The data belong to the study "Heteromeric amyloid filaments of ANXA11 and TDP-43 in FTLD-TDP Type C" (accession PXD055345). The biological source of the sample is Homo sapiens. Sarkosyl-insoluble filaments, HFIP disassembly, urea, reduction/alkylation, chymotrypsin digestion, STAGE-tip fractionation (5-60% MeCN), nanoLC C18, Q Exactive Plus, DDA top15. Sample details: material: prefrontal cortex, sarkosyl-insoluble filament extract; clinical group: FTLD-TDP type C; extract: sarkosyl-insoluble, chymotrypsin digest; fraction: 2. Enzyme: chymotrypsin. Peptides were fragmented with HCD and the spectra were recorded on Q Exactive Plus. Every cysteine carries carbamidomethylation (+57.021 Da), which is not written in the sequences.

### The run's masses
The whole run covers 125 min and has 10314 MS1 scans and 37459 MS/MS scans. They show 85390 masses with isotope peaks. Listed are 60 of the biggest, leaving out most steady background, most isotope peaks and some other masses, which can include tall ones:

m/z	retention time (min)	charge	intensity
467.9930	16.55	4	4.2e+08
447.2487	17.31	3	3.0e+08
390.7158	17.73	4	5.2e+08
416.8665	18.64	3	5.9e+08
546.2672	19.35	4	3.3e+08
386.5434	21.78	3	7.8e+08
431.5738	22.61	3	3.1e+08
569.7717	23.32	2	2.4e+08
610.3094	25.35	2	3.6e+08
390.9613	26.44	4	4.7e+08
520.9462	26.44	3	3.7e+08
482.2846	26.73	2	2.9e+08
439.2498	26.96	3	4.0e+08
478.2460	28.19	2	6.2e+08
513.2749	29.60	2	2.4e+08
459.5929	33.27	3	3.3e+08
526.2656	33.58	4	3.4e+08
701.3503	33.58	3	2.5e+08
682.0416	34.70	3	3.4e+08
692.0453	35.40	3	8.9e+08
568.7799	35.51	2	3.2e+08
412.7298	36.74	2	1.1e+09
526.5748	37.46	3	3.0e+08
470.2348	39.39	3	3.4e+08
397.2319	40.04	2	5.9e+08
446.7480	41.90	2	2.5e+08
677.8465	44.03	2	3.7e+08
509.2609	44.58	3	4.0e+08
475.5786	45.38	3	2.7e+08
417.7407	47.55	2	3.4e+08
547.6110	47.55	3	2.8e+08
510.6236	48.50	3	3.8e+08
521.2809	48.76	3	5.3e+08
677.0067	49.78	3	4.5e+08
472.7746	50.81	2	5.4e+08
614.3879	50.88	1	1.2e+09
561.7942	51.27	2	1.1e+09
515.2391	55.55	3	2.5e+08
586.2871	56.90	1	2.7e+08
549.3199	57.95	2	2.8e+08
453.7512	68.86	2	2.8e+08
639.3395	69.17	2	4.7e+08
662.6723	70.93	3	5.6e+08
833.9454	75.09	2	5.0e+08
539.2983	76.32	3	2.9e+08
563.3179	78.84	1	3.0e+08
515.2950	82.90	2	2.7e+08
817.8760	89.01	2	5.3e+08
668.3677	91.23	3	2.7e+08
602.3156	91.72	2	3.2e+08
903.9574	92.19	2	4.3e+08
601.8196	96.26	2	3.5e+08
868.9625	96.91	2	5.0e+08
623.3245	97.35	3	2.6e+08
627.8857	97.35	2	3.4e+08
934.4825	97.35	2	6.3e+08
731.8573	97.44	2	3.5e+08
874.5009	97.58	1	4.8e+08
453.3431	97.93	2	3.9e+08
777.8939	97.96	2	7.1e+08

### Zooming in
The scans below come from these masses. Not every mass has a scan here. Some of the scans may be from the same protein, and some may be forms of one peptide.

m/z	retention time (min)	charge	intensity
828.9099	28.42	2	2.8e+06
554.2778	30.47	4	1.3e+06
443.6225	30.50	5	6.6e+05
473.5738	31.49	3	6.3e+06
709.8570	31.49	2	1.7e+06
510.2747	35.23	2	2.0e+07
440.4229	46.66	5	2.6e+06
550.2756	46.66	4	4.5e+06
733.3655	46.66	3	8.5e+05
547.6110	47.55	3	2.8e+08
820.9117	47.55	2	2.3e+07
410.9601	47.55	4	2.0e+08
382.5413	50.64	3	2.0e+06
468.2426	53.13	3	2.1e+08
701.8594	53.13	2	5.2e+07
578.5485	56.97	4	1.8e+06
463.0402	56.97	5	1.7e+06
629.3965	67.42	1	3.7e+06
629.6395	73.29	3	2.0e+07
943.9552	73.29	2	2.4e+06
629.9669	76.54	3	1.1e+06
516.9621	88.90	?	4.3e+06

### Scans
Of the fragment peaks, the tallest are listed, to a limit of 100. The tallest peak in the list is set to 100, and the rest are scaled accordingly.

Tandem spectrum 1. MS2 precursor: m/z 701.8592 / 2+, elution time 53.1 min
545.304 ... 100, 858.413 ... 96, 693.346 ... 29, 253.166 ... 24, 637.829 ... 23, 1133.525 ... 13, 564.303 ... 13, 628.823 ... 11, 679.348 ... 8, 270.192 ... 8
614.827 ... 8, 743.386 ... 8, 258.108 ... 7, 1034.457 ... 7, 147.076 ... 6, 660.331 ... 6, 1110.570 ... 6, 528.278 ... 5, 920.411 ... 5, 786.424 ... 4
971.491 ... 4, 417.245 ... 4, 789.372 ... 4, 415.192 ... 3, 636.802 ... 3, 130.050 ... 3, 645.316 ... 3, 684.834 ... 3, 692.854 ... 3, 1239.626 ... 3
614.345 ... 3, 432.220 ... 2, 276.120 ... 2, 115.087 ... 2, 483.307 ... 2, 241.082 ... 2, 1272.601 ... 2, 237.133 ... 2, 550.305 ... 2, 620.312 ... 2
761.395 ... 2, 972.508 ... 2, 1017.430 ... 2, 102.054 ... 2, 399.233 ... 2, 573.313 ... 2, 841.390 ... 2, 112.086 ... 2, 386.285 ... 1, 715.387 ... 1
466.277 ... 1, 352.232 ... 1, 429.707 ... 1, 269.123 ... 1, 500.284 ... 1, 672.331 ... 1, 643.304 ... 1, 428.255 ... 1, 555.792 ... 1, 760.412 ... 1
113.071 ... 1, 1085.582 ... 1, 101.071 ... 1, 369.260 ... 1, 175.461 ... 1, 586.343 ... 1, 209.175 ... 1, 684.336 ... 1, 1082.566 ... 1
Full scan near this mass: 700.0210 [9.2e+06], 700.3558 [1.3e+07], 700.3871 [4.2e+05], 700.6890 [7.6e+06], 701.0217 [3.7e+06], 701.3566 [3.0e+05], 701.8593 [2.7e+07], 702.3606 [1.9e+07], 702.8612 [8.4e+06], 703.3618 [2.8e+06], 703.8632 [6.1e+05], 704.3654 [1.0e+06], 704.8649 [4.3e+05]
Proposed sequence: IRVNMEDLREQ, confident
From: Septin-11 (SEPTIN11, Q9NVA2) (or a close relative)
Fragment matches: 545.304 = y4; 858.413 = b7; 693.346 = p-NH3^2+; 253.166 = b2-NH3; 1133.525 = y9; 564.303 = b9^2+; 628.823 = b10^2+; 270.192 = b2; 743.386 = b6; 258.108 = y2-H2O; 1034.457 = y8; 147.076 = y1; 660.331 = y5; 1110.570 = b9-NH3; 528.278 = y4-NH3; 920.411 = y7; 971.491 = b8; 789.372 = y6; 415.192 = y3-NH3; 636.802 = y10-NH3^2+; 130.050 = y1-NH3; 645.316 = y10^2+; 692.854 = p-H2O^2+; 614.345 = b5; 432.220 = y3; 276.120 = y2; 483.307 = b4; 1272.601 = y10-NH3; 620.312 = b10-NH3^2+; 1017.430 = y8-NH3; 102.054 = imm E; 399.233 = internal-LRE; 841.390 = b7-NH3; 112.086 = imm R-NH3; 715.387 = a6; 466.277 = b4-NH3; 352.232 = b3-NH3; 429.707 = b7^2+; 643.304 = y5-NH3; 555.792 = b9-NH3^2+; 101.071 = imm Q; 369.260 = b3

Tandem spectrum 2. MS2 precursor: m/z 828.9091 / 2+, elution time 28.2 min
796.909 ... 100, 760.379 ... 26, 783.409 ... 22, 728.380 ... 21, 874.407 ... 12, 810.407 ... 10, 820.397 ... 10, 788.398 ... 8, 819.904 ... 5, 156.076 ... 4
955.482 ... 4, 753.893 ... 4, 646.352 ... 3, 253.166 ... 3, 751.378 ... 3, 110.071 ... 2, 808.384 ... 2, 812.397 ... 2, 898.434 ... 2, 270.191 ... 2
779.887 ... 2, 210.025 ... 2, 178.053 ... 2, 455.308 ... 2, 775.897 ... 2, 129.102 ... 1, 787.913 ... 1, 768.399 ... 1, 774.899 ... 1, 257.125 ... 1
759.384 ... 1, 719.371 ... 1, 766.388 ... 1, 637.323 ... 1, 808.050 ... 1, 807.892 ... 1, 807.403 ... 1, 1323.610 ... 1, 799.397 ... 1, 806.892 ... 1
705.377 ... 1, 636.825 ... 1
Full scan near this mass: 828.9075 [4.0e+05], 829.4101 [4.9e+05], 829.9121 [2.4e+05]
Proposed sequence: IRVNM[Oxidation]EDLREQTH, confident
From: Septin-11 (SEPTIN11, Q9NVA2) (or a close relative)
Fragment matches: 796.909 = p-CH4SO^2+; 783.409 = y6; 874.407 = b7; 810.407 = b7-CH4SO; 820.397 = p-NH3^2+; 819.904 = p-H2O^2+; 156.076 = y1; 253.166 = b2-NH3; 751.378 = b12^2+; 110.071 = imm H; 898.434 = y7; 270.191 = b2; 257.125 = y2; 759.384 = b6; 766.388 = y6-NH3; 637.323 = b10^2+ isotope; 636.825 = b10^2+

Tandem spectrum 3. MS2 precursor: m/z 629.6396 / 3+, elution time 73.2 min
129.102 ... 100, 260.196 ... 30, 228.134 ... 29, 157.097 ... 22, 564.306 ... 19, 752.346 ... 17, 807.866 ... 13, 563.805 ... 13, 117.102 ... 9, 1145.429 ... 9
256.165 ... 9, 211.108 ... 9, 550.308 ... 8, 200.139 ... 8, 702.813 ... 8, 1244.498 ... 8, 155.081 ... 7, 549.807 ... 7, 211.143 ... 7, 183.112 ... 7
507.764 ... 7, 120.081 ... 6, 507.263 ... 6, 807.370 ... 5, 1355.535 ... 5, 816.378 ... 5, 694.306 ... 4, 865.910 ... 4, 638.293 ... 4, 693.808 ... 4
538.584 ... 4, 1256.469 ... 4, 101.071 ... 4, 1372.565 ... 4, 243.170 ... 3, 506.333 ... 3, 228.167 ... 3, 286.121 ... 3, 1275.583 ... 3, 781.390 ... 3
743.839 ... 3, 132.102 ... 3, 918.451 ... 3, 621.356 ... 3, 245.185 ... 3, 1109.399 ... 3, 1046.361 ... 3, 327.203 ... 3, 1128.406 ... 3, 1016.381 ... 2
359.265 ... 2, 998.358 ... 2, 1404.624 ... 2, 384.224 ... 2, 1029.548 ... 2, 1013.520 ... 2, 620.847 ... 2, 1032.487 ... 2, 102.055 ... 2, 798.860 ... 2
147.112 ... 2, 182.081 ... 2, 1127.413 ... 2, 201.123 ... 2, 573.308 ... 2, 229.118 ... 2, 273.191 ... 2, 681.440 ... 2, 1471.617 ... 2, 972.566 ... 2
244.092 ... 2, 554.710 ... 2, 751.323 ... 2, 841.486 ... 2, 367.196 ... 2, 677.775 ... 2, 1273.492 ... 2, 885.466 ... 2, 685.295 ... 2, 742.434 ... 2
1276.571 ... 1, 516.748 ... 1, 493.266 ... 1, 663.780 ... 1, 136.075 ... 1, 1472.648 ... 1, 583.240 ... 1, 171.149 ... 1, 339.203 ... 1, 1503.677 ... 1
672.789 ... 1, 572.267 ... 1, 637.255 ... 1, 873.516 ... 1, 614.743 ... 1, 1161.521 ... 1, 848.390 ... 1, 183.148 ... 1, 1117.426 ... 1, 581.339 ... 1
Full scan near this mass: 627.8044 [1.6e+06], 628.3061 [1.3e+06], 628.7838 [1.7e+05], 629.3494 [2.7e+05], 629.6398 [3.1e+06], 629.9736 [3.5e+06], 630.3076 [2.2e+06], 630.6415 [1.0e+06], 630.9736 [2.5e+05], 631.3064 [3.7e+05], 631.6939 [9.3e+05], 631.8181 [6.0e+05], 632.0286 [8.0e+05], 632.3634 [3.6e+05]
Proposed sequence: GVVQVENENHCDFVKL, confident
From: Septin-11 (SEPTIN11, Q9NVA2) (or a close relative)
Fragment matches: 129.102 = a2; 260.196 = y2; 228.134 = internal-VQ; 157.097 = b2; 752.346 = y12^2+; 807.866 = y13-NH3^2+; 256.165 = b3; 211.108 = internal-VE-H2O; 200.139 = internal-VQ-CO; 702.813 = y11^2+; 120.081 = imm F; 807.370 = y13-H2O^2+; 816.378 = y13^2+; 694.306 = y11-NH3^2+; 865.910 = y14^2+; 638.293 = y10^2+; 693.808 = y11-H2O^2+; 101.071 = imm Q; 243.170 = y2-NH3; 506.333 = y4; 228.167 = a3; 1275.583 = y10; 781.390 = y6; 743.839 = y12-NH3^2+; 132.102 = y1; 918.451 = y7; 621.356 = y5; 327.203 = internal-VVQ; 359.265 = y3; 1404.624 = y11; 384.224 = b4; 1032.487 = y8; 102.055 = imm E; 201.123 = internal-VE-CO; 229.118 = internal-VE; 244.092 = internal-EN; 367.196 = b4-NH3; 516.748 = y8^2+; 1503.677 = y12; 572.267 = y9-H2O^2+

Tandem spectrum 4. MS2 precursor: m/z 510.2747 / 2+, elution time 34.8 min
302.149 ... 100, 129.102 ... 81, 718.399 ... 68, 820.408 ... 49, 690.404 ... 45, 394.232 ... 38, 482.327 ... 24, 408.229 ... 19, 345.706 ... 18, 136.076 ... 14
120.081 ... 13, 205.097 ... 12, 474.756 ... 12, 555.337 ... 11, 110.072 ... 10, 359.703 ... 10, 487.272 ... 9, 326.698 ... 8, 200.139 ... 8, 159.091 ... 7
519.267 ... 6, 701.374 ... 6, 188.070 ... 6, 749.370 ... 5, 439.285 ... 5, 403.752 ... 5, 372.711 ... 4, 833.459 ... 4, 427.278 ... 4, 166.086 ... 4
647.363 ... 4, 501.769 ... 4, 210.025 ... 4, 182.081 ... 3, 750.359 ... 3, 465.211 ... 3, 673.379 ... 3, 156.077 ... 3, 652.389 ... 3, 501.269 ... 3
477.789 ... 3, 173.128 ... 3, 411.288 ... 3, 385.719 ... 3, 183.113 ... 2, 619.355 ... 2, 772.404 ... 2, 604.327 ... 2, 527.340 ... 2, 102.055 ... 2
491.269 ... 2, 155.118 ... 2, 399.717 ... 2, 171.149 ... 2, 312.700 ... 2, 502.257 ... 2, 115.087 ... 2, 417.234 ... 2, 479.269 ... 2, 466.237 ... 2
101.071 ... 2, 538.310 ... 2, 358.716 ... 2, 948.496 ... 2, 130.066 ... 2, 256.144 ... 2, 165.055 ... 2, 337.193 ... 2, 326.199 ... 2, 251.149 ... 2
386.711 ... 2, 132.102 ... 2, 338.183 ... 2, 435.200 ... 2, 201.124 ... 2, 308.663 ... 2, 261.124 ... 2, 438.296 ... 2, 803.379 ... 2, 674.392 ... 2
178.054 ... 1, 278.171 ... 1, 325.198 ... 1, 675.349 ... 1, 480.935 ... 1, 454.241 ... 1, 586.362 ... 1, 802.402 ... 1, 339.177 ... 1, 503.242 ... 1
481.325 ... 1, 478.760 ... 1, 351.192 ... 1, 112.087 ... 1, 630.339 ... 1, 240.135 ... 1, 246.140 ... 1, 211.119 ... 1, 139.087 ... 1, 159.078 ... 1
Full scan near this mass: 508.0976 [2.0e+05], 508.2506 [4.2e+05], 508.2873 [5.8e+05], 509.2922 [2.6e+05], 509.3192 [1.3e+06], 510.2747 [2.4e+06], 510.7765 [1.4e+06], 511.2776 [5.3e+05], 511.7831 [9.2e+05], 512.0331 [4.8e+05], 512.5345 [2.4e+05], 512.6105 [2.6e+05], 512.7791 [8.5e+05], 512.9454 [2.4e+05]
Proposed sequence: AKARQYPW, confident
From: Septin-11 (SEPTIN11, Q9NVA2)
Fragment matches: 302.149 = y2; 718.399 = b6; 820.408 = y6; 690.404 = a6; 408.229 = b7^2+; 136.076 = imm Y; 205.097 = y1; 474.756 = y7^2+; 555.337 = b5; 359.703 = b6^2+; 200.139 = b2; 159.091 = imm W; 519.267 = internal-ARQY; 701.374 = b6-NH3; 749.370 = y5; 427.278 = b4; 465.211 = y3; 501.269 = p-H2O^2+; 183.113 = b2-NH3; 527.340 = a5; 399.717 = b7-NH3^2+; 466.237 = y7-NH3^2+; 101.071 = imm Q; 538.310 = b5-NH3; 948.496 = y7; 261.124 = internal-YP; 803.379 = y6-NH3; 278.171 = b5^2+; 351.192 = b6-NH3^2+; 112.087 = imm R-NH3

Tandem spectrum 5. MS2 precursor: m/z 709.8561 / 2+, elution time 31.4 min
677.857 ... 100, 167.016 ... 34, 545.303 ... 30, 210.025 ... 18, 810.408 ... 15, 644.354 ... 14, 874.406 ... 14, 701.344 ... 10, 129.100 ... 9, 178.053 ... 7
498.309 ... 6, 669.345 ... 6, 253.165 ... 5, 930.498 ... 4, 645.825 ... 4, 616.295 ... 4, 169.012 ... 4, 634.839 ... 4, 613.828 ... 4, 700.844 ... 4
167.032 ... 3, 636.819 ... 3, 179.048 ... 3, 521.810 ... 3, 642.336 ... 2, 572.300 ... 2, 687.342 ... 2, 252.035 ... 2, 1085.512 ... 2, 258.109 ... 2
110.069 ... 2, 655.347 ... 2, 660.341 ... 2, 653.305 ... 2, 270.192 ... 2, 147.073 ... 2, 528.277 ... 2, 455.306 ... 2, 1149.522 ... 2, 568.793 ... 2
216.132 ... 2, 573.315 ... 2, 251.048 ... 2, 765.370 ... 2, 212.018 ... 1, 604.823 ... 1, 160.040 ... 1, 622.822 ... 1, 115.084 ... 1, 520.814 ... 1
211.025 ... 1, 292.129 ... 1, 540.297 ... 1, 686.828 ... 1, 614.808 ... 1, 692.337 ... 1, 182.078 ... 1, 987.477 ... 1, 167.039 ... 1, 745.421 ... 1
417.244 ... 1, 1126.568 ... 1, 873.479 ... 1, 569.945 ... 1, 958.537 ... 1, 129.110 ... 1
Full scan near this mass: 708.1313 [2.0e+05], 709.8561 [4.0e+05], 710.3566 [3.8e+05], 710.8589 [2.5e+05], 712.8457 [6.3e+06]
Relative to scan 1, the neutral mass is about 15.99 Da heavier. Recurring here: that scan's b2, y4 and y5. Moved by the same mass, divided by the ion's charge: that scan's b7 to 874.406, b8 to 987.477, b9^2+ to 572.300, b10^2+ to 636.819, y9 to 1149.522.
Proposed sequence: IRVNM[Oxidation]EDLREQ, confident
From: Septin-11 (SEPTIN11, Q9NVA2) (or a close relative)
Fragment matches: 677.857 = p-CH4SO^2+; 545.303 = y4; 810.408 = b7-CH4SO; 874.406 = b7; 701.344 = p-NH3^2+; 253.165 = b2-NH3; 700.844 = p-H2O^2+; 636.819 = b10^2+; 572.300 = b9^2+; 258.109 = y2-H2O; 660.341 = y5; 653.305 = y10^2+; 270.192 = b2; 528.277 = y4-NH3; 1149.522 = y9; 987.477 = b8; 1126.568 = b9-NH3

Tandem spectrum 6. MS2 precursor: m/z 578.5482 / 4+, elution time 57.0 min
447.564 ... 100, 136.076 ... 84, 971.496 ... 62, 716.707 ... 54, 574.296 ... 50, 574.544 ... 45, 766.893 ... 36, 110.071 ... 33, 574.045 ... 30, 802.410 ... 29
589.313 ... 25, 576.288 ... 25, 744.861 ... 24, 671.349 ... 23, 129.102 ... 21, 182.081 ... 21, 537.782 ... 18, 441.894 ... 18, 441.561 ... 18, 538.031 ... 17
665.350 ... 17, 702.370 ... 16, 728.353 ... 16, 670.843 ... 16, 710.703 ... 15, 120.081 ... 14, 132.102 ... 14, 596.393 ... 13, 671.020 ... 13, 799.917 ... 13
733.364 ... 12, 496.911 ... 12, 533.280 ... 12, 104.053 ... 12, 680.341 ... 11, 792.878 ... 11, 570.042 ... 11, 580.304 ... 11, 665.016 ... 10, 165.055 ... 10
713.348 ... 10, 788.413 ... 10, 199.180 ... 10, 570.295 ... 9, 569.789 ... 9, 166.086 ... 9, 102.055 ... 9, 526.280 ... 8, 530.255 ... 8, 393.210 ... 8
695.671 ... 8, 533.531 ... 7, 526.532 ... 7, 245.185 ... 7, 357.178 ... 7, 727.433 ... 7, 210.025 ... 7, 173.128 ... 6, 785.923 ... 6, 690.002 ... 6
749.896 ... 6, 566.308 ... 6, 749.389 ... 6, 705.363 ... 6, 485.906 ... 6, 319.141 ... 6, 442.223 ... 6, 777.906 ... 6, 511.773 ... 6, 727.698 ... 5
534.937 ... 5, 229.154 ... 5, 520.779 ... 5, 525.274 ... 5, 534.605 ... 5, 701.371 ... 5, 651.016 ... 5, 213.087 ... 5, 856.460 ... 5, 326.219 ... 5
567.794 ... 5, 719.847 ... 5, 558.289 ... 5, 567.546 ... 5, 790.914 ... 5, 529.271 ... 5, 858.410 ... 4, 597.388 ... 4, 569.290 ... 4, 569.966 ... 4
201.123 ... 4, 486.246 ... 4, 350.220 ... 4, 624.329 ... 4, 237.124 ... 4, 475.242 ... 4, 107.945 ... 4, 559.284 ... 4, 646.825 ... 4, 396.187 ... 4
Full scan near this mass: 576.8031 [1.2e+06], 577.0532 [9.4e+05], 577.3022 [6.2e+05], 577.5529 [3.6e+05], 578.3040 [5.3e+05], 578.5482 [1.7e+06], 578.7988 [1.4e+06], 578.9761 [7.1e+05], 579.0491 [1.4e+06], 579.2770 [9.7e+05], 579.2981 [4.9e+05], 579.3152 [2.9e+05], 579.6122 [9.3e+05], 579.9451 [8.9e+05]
Proposed sequence: LIRVNMEDLREQTHTRHY, confident
From: Septin-11 (SEPTIN11, Q9NVA2) (or a close relative)
Fragment matches: 447.564 = y10^3+; 136.076 = imm Y; 971.496 = b8; 574.296 = p-NH3^4+; 574.544 = p-NH3^4+ isotope; 110.071 = imm H; 574.045 = p-H2O^4+; 576.288 = y4; 671.349 = y10^2+ isotope; 182.081 = y1; 665.350 = b16^3+ isotope; 728.353 = y11^2+; 670.843 = y10^2+; 710.703 = b17^3+; 596.393 = b5; 799.917 = b13^2+; 733.364 = y17^3+; 104.053 = imm M; 792.878 = y12^2+; 665.016 = b16^3+; 713.348 = y5; 199.180 = a2; 102.055 = imm E; 695.671 = y16^3+; 357.178 = y5^2+; 727.433 = b6; 749.896 = b12^2+ isotope; 749.389 = b12^2+; 485.906 = y11^3+; 319.141 = y2; 856.460 = b7; 719.847 = y11-NH3^2+; 790.914 = b13-H2O^2+; 858.410 = y13^2+; 486.246 = b8^2+; 475.242 = y3

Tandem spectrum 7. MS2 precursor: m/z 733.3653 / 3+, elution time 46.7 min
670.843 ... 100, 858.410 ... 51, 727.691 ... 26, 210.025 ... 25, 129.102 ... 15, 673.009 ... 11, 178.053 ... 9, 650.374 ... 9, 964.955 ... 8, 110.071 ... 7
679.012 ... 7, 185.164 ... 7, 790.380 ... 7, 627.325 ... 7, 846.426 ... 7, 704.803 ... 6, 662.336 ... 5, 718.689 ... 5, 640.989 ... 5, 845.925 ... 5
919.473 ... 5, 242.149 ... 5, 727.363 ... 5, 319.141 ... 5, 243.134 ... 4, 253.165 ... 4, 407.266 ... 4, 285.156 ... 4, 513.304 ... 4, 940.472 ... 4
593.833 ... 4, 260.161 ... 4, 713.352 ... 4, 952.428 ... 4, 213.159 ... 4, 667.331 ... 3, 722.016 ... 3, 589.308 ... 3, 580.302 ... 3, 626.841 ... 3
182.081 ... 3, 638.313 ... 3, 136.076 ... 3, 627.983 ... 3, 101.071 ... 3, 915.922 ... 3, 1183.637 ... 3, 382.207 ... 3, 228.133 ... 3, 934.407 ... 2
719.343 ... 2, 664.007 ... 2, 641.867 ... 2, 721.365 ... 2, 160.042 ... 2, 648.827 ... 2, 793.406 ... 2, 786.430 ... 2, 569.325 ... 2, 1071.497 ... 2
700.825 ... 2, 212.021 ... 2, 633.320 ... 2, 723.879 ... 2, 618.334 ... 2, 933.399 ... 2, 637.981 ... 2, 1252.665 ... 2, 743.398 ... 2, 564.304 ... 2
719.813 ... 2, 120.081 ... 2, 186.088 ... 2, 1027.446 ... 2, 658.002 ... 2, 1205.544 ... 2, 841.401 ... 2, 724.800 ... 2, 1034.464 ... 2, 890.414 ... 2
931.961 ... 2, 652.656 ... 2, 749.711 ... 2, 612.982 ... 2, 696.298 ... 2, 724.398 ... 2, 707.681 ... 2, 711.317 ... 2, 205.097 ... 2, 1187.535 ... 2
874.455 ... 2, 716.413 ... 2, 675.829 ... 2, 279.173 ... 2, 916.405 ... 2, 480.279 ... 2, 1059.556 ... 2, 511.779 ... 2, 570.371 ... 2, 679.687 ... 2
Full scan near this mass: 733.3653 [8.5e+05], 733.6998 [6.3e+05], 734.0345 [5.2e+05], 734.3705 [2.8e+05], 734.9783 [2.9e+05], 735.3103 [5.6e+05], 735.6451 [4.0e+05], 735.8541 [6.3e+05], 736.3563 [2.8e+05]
Against scan 6, the neutral mass is about 113.09 Da lighter. Recurring here: scan 6's y1, y2, y5 and y10^2+. Shifted by that mass: that scan's b8 to 858.410 (b7 here).
Proposed sequence: IRVNMEDLREQTHTRHY, fairly confident
From: Septin-11 (SEPTIN11, Q9NVA2) (or a close relative)
Fragment matches: 670.843 = y10^2+; 858.410 = b7; 727.691 = p-NH3^3+; 964.955 = y15^2+; 110.071 = imm H; 662.336 = y10-NH3^2+; 727.363 = p-H2O^3+; 319.141 = y2; 253.165 = b2-NH3; 940.472 = b15^2+; 713.352 = y5; 182.081 = y1; 136.076 = imm Y; 101.071 = imm Q; 1071.497 = y8; 564.304 = b9^2+; 931.961 = b15-NH3^2+

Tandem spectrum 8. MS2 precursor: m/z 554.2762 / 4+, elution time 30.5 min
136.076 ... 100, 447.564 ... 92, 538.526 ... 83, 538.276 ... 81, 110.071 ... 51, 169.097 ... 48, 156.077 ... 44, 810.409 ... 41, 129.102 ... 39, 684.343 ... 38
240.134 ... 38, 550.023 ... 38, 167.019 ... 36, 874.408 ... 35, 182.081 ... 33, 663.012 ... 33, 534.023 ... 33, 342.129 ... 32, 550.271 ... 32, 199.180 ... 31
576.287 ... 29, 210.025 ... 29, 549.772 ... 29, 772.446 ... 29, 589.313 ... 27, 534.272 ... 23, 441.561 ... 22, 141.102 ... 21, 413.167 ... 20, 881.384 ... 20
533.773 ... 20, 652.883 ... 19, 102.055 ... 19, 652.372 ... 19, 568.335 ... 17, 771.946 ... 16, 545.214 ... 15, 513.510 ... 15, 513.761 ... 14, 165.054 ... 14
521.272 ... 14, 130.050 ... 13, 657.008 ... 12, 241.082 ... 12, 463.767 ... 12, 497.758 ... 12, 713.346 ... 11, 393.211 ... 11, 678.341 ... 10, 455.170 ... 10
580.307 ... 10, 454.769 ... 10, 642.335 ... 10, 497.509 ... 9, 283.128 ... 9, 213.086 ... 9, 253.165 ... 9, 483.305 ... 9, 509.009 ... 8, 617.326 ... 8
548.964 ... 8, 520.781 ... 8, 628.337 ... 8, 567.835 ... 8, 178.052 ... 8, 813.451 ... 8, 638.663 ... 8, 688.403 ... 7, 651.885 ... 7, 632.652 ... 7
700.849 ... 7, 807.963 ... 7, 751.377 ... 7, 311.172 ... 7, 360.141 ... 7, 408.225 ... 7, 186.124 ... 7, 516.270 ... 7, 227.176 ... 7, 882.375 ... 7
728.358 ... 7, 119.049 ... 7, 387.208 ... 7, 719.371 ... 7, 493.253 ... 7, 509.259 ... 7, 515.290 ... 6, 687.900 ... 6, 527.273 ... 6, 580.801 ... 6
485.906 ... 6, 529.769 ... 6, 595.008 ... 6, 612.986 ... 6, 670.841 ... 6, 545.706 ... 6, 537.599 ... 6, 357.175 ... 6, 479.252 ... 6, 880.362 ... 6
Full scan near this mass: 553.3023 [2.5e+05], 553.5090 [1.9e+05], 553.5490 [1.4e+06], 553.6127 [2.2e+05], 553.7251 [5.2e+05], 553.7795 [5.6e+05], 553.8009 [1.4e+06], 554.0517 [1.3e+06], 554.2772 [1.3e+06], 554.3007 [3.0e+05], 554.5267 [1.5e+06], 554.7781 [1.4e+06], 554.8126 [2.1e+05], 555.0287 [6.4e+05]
Compared with scan 7, this peptide measures about 16.00 Da heavier. Recurring here: scan 7's y1, y5 and y10^2+. Moved by the same mass: scan 7's b7 to 874.408.
Proposed sequence: IRVNM[Oxidation]EDLREQTHTRHY, confident
From: Septin-11 (SEPTIN11, Q9NVA2) (or a close relative)
Fragment matches: 136.076 = imm Y; 447.564 = y10^3+; 538.526 = p-CH4SO^4+ isotope; 538.276 = p-CH4SO^4+; 110.071 = imm H; 810.409 = b7-CH4SO; 550.023 = p-NH3^4+; 874.408 = b7; 182.081 = y1; 550.271 = p-NH3^4+ isotope; 576.287 = y4; 549.772 = p-H2O^4+; 102.055 = imm E; 713.346 = y5; 678.341 = b16^3+; 253.165 = b2-NH3; 483.305 = b4; 632.652 = b15^3+; 700.849 = b11^2+; 751.377 = b12^2+; 728.358 = y11^2+; 485.906 = y11^3+; 670.841 = y10^2+; 357.175 = y5^2+

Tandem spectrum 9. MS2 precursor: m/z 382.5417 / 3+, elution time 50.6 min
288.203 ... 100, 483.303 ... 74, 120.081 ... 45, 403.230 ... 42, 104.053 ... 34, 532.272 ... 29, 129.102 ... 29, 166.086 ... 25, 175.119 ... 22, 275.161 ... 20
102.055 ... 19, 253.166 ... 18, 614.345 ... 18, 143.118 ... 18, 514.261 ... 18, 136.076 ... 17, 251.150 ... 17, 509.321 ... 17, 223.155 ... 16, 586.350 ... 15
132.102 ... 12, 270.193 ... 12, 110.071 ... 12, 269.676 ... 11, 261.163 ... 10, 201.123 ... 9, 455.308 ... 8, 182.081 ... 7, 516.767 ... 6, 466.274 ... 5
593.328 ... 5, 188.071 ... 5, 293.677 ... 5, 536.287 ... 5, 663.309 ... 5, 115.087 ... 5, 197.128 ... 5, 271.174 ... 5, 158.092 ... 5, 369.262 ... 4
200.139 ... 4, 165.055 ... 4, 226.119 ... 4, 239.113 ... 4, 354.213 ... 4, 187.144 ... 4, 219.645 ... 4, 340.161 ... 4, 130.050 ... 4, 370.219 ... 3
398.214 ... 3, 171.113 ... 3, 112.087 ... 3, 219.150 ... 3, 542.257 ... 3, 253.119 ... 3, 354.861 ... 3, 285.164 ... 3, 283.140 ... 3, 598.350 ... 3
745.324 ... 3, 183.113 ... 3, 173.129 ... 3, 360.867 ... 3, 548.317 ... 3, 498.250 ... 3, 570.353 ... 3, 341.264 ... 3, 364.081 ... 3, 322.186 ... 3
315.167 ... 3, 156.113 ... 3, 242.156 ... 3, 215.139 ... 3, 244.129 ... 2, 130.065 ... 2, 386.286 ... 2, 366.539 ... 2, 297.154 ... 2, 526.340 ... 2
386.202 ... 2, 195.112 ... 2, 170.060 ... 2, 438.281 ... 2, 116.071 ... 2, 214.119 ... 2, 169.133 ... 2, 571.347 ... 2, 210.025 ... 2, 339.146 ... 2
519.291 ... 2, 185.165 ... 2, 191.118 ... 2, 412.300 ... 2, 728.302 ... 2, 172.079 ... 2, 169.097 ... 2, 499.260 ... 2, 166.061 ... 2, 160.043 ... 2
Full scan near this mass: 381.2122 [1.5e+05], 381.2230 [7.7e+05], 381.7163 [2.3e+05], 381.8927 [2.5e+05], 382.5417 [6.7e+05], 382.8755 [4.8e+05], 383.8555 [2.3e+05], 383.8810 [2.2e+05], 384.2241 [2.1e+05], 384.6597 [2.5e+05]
Against scan 1, this peptide measures about 257.10 Da lighter. The peaks in common include that scan's b2, b3, b4 and b5. Shifted by that mass: scan 1's y3 to 175.119 (y1 here), y4 to 288.203 (y2 here), y5 to 403.230 (y3 here), y6 to 532.272 (y4 here), y7 to 663.309 (y5 here).
Proposed sequence: IRVNMEDLR, confident
From: Septin-11 (SEPTIN11, Q9NVA2) (or a close relative)
Fragment matches: 288.203 = y2; 483.303 = b4; 403.230 = y3; 104.053 = imm M; 532.272 = y4; 175.119 = y1; 102.055 = imm E; 253.166 = b2-NH3; 614.345 = b5; 514.261 = y4-H2O; 586.350 = a5; 270.193 = b2; 455.308 = a4; 516.767 = y8^2+; 466.274 = b4-NH3; 663.309 = y5; 271.174 = y2-NH3; 158.092 = y1-NH3; 369.262 = b3; 370.219 = internal-RVN; 112.087 = imm R-NH3; 341.264 = a3; 242.156 = b4^2+; 386.202 = y3-NH3; 214.119 = internal-VN

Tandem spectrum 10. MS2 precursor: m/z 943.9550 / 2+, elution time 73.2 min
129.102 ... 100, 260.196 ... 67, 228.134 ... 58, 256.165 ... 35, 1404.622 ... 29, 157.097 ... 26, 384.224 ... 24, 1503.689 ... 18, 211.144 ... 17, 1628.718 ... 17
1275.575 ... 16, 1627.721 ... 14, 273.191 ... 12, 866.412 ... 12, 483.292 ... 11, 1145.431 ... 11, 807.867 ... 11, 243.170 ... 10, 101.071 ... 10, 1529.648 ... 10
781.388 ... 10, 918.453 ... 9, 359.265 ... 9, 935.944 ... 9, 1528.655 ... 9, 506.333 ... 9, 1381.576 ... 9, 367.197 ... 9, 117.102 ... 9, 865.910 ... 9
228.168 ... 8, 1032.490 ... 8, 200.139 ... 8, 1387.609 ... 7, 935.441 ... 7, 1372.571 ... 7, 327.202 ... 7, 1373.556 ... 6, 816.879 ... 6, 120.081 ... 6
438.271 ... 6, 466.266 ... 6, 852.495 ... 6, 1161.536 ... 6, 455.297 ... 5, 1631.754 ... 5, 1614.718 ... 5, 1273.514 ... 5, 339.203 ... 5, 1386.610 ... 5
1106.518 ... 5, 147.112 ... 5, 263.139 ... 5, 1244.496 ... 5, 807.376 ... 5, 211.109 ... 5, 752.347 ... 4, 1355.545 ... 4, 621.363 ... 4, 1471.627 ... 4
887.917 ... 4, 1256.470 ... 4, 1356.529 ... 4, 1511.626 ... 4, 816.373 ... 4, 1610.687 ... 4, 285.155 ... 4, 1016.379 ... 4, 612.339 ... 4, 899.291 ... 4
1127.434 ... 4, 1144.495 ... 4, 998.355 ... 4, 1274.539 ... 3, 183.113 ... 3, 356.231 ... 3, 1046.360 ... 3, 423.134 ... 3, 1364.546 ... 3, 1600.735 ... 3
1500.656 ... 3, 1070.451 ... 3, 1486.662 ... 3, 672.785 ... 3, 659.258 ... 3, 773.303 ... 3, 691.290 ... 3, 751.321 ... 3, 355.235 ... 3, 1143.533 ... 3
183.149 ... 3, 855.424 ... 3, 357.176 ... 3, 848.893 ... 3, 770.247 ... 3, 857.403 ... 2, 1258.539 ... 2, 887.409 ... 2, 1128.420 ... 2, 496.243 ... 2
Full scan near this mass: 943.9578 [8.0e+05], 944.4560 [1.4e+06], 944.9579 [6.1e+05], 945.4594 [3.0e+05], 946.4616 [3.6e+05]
Same neutral mass as scan 3, in a different charge state and at about the same time. Recurring here: scan 3's y7, y8, y10, y11, y12, y12^2+, y13^2+ and y14^2+.
Proposed sequence: GVVQVENENHCDFVKL, confident
From: Septin-11 (SEPTIN11, Q9NVA2) (or a close relative)
Fragment matches: 129.102 = a2; 260.196 = y2; 228.134 = internal-VQ; 256.165 = b3; 1404.622 = y11; 157.097 = b2; 384.224 = b4; 1503.689 = y12; 1628.718 = b14 isotope; 1275.575 = y10; 1627.721 = b14; 866.412 = y14^2+ isotope; 483.292 = b5; 807.867 = y13-NH3^2+; 243.170 = y2-NH3; 101.071 = imm Q; 1529.648 = b13 isotope; 781.388 = y6; 918.453 = y7; 359.265 = y3; 935.944 = p-NH3^2+ isotope; 1528.655 = b13; 506.333 = y4; 1381.576 = b12; 367.197 = b4-NH3; 865.910 = y14^2+; 228.168 = a3; 1032.490 = y8; 200.139 = internal-VQ-CO; 1387.609 = y11-NH3; 935.441 = p-NH3^2+; 327.202 = internal-VVQ; 816.879 = y13^2+ isotope; 120.081 = imm F; 466.266 = b5-NH3; 1161.536 = y9; 455.297 = a5; 1631.754 = y13; 1614.718 = y13-NH3; 1386.610 = y11-H2O; 1106.518 = b10; 807.376 = y13-H2O^2+; 752.347 = y12^2+; 621.363 = y5; 1511.626 = b13-NH3; 816.373 = y13^2+; 1610.687 = b14-NH3; 612.339 = b6; 1144.495 = y9-NH3; 356.231 = a4; 423.134 = internal-CDF; 1364.546 = b12-NH3; 1500.656 = a13; 1486.662 = y12-NH3; 691.290 = b12^2+; 1143.533 = y9-H2O; 855.424 = b8; 357.176 = internal-QVE; 857.403 = y14-NH3^2+; 1258.539 = y10-NH3

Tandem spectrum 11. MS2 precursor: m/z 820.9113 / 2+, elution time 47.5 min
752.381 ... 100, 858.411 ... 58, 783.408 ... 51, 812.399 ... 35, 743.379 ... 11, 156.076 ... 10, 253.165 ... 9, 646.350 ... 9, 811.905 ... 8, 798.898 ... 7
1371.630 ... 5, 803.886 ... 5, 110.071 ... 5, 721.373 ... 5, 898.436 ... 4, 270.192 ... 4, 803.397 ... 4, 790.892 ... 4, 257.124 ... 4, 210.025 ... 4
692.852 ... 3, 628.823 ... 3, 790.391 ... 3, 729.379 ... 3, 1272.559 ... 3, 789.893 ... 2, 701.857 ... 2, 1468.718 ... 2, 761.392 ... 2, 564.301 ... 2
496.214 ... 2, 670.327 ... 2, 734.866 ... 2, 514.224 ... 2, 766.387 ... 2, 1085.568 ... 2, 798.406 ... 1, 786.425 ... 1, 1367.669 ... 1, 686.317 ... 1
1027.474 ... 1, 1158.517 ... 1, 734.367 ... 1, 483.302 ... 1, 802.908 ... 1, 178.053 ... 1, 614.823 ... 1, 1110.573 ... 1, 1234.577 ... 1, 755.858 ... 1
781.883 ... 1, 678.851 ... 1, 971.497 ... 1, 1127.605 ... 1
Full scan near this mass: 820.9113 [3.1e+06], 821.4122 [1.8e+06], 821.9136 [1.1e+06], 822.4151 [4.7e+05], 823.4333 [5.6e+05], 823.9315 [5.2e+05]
Compared with scan 2, the neutral mass is about 16.00 Da lighter. The peaks in common include that scan's b2, y1, y2, y6 and y7. Moved by the same mass, divided by the ion's charge: that scan's b6 to 743.379, b7 to 858.411, b10^2+ to 628.823.
Proposed sequence: IRVNMEDLREQTH, confident
From: Septin-11 (SEPTIN11, Q9NVA2) (or a close relative)
Fragment matches: 858.411 = b7; 783.408 = y6; 812.399 = p-NH3^2+; 743.379 = b6; 156.076 = y1; 253.165 = b2-NH3; 811.905 = p-H2O^2+; 1371.630 = y11; 110.071 = imm H; 898.436 = y7; 270.192 = b2; 257.124 = y2; 692.852 = b11^2+; 628.823 = b10^2+; 1272.559 = y10; 1468.718 = b12-NH3; 564.301 = b9^2+; 496.214 = y4-H2O; 670.327 = y5; 734.866 = b12-NH3^2+; 514.224 = y4; 766.387 = y6-NH3; 1367.669 = b11-NH3; 686.317 = y11^2+; 1027.474 = y8; 1158.517 = y9; 734.367 = b12-H2O^2+; 483.302 = b4; 1110.573 = b9-NH3; 755.858 = y12-NH3^2+; 971.497 = b8; 1127.605 = b9

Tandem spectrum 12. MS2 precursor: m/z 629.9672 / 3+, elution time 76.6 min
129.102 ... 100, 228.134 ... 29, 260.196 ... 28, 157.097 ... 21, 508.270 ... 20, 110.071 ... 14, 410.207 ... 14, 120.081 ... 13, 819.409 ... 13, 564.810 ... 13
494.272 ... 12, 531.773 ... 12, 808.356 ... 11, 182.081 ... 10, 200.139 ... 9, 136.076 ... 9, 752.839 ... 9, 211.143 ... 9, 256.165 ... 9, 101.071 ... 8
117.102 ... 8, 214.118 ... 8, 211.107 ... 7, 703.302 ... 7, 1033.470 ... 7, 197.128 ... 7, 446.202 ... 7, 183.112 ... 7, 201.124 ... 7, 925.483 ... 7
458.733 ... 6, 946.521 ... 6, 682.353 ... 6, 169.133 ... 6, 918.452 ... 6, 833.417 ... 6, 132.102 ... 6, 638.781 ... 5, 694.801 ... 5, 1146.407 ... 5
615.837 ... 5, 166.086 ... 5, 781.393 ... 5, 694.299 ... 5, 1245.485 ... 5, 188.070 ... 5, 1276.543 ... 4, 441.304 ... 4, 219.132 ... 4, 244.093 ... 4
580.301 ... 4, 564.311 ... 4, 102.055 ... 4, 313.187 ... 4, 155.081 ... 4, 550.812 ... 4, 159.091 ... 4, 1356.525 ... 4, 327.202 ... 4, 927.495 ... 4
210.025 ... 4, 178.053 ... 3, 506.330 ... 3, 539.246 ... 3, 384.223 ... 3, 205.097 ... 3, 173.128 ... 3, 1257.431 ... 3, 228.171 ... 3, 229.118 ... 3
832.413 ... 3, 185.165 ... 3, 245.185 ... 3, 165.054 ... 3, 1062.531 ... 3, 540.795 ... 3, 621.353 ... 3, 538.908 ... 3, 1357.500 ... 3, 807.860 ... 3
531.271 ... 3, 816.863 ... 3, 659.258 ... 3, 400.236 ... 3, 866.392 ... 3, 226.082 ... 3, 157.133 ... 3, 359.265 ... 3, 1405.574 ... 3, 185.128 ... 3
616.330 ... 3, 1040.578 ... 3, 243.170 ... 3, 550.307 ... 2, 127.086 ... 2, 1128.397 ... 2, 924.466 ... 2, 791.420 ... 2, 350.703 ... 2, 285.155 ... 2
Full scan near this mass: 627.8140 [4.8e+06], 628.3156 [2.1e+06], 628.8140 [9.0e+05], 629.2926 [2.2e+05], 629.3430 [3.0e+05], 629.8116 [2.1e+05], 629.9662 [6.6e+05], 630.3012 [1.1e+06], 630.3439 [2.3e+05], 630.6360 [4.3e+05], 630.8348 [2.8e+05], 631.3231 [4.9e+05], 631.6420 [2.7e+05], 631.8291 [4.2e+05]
Compared with scan 3, the neutral mass is about 0.98 Da heavier. Recurring here: that scan's b4, y1, y2, y3, y4, y5, y6 and y7. Shifted by that mass, divided by the ion's charge: scan 3's y8 to 1033.470, y10 to 1276.543, y10^2+ to 638.781, y11^2+ to 703.302, y12^2+ to 752.839.
Proposed sequence: GVVQVENEN[Deamidated]HCDFVKL, fairly confident; else GVVQVEN[Deamidated]ENHCDFVKL, doubtful
The doubt is over which residue is modified.
From: Septin-11 (SEPTIN11, Q9NVA2) (or a close relative)
Fragment matches for the first candidate: 129.102 = a2; 228.134 = internal-VQ; 260.196 = y2; 157.097 = b2; 110.071 = imm H; 120.081 = imm F; 808.356 = y13-NH3^2+; 200.139 = internal-VQ-CO; 752.839 = y12^2+; 256.165 = b3; 101.071 = imm Q; 211.107 = internal-VE-H2O; 703.302 = y11^2+; 1033.470 = y8; 201.124 = internal-VE-CO; 918.452 = y7; 132.102 = y1; 638.781 = y10^2+; 694.801 = y11-NH3^2+; 781.393 = y6; 694.299 = y11-H2O^2+; 1276.543 = y10; 244.093 = internal-EN; 102.055 = imm E; 327.202 = internal-VVQ; 506.330 = y4; 384.223 = b4; 228.171 = a3; 229.118 = internal-VE; 621.353 = y5; 807.860 = y13-H2O^2+; 816.863 = y13^2+; 866.392 = y14^2+; 226.082 = internal-EN-H2O; 359.265 = y3; 243.170 = y2-NH3

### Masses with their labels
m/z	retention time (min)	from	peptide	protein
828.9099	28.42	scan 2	IRVNM[Oxidation]EDLREQTH	SEPTIN11 (or a close relative)
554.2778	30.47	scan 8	IRVNM[Oxidation]EDLREQTHTRHY	SEPTIN11 (or a close relative)
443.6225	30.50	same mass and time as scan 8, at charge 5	IRVNM[Oxidation]EDLREQTHTRHY	SEPTIN11 (or a close relative)
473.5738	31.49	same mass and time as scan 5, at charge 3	IRVNM[Oxidation]EDLREQ	SEPTIN11 (or a close relative)
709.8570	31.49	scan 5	IRVNM[Oxidation]EDLREQ	SEPTIN11 (or a close relative)
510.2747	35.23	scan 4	AKARQYPW	SEPTIN11
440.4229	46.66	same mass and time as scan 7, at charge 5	IRVNMEDLREQTHTRHY	SEPTIN11 (or a close relative)
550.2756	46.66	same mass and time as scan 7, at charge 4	IRVNMEDLREQTHTRHY	SEPTIN11 (or a close relative)
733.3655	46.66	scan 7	IRVNMEDLREQTHTRHY	SEPTIN11 (or a close relative)
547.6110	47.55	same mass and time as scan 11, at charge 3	IRVNMEDLREQTH	SEPTIN11 (or a close relative)
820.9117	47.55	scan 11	IRVNMEDLREQTH	SEPTIN11 (or a close relative)
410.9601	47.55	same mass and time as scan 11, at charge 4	IRVNMEDLREQTH	SEPTIN11 (or a close relative)
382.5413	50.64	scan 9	IRVNMEDLR	SEPTIN11 (or a close relative)
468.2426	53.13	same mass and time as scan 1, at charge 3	IRVNMEDLREQ	SEPTIN11 (or a close relative)
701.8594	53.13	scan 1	IRVNMEDLREQ	SEPTIN11 (or a close relative)
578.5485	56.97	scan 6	LIRVNMEDLREQTHTRHY	SEPTIN11 (or a close relative)
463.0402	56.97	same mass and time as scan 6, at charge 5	LIRVNMEDLREQTHTRHY	SEPTIN11 (or a close relative)
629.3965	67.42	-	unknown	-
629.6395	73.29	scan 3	GVVQVENENHCDFVKL	SEPTIN11 (or a close relative)
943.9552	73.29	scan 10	GVVQVENENHCDFVKL	SEPTIN11 (or a close relative)
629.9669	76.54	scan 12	GVVQVENEN[Deamidated]HCDFVKL (site uncertain)	SEPTIN11 (or a close relative)
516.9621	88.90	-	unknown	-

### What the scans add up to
- Scans 1, 2, 3, 4, 5, 6, 7, 8, 9, 10, 11 and 12: 7 peptides of Septin-11 (SEPTIN11, Q9NVA2). These scans cover residues 250-273 and 277-294 of its 429 residues. 6 of the peptides could also come from a close relative.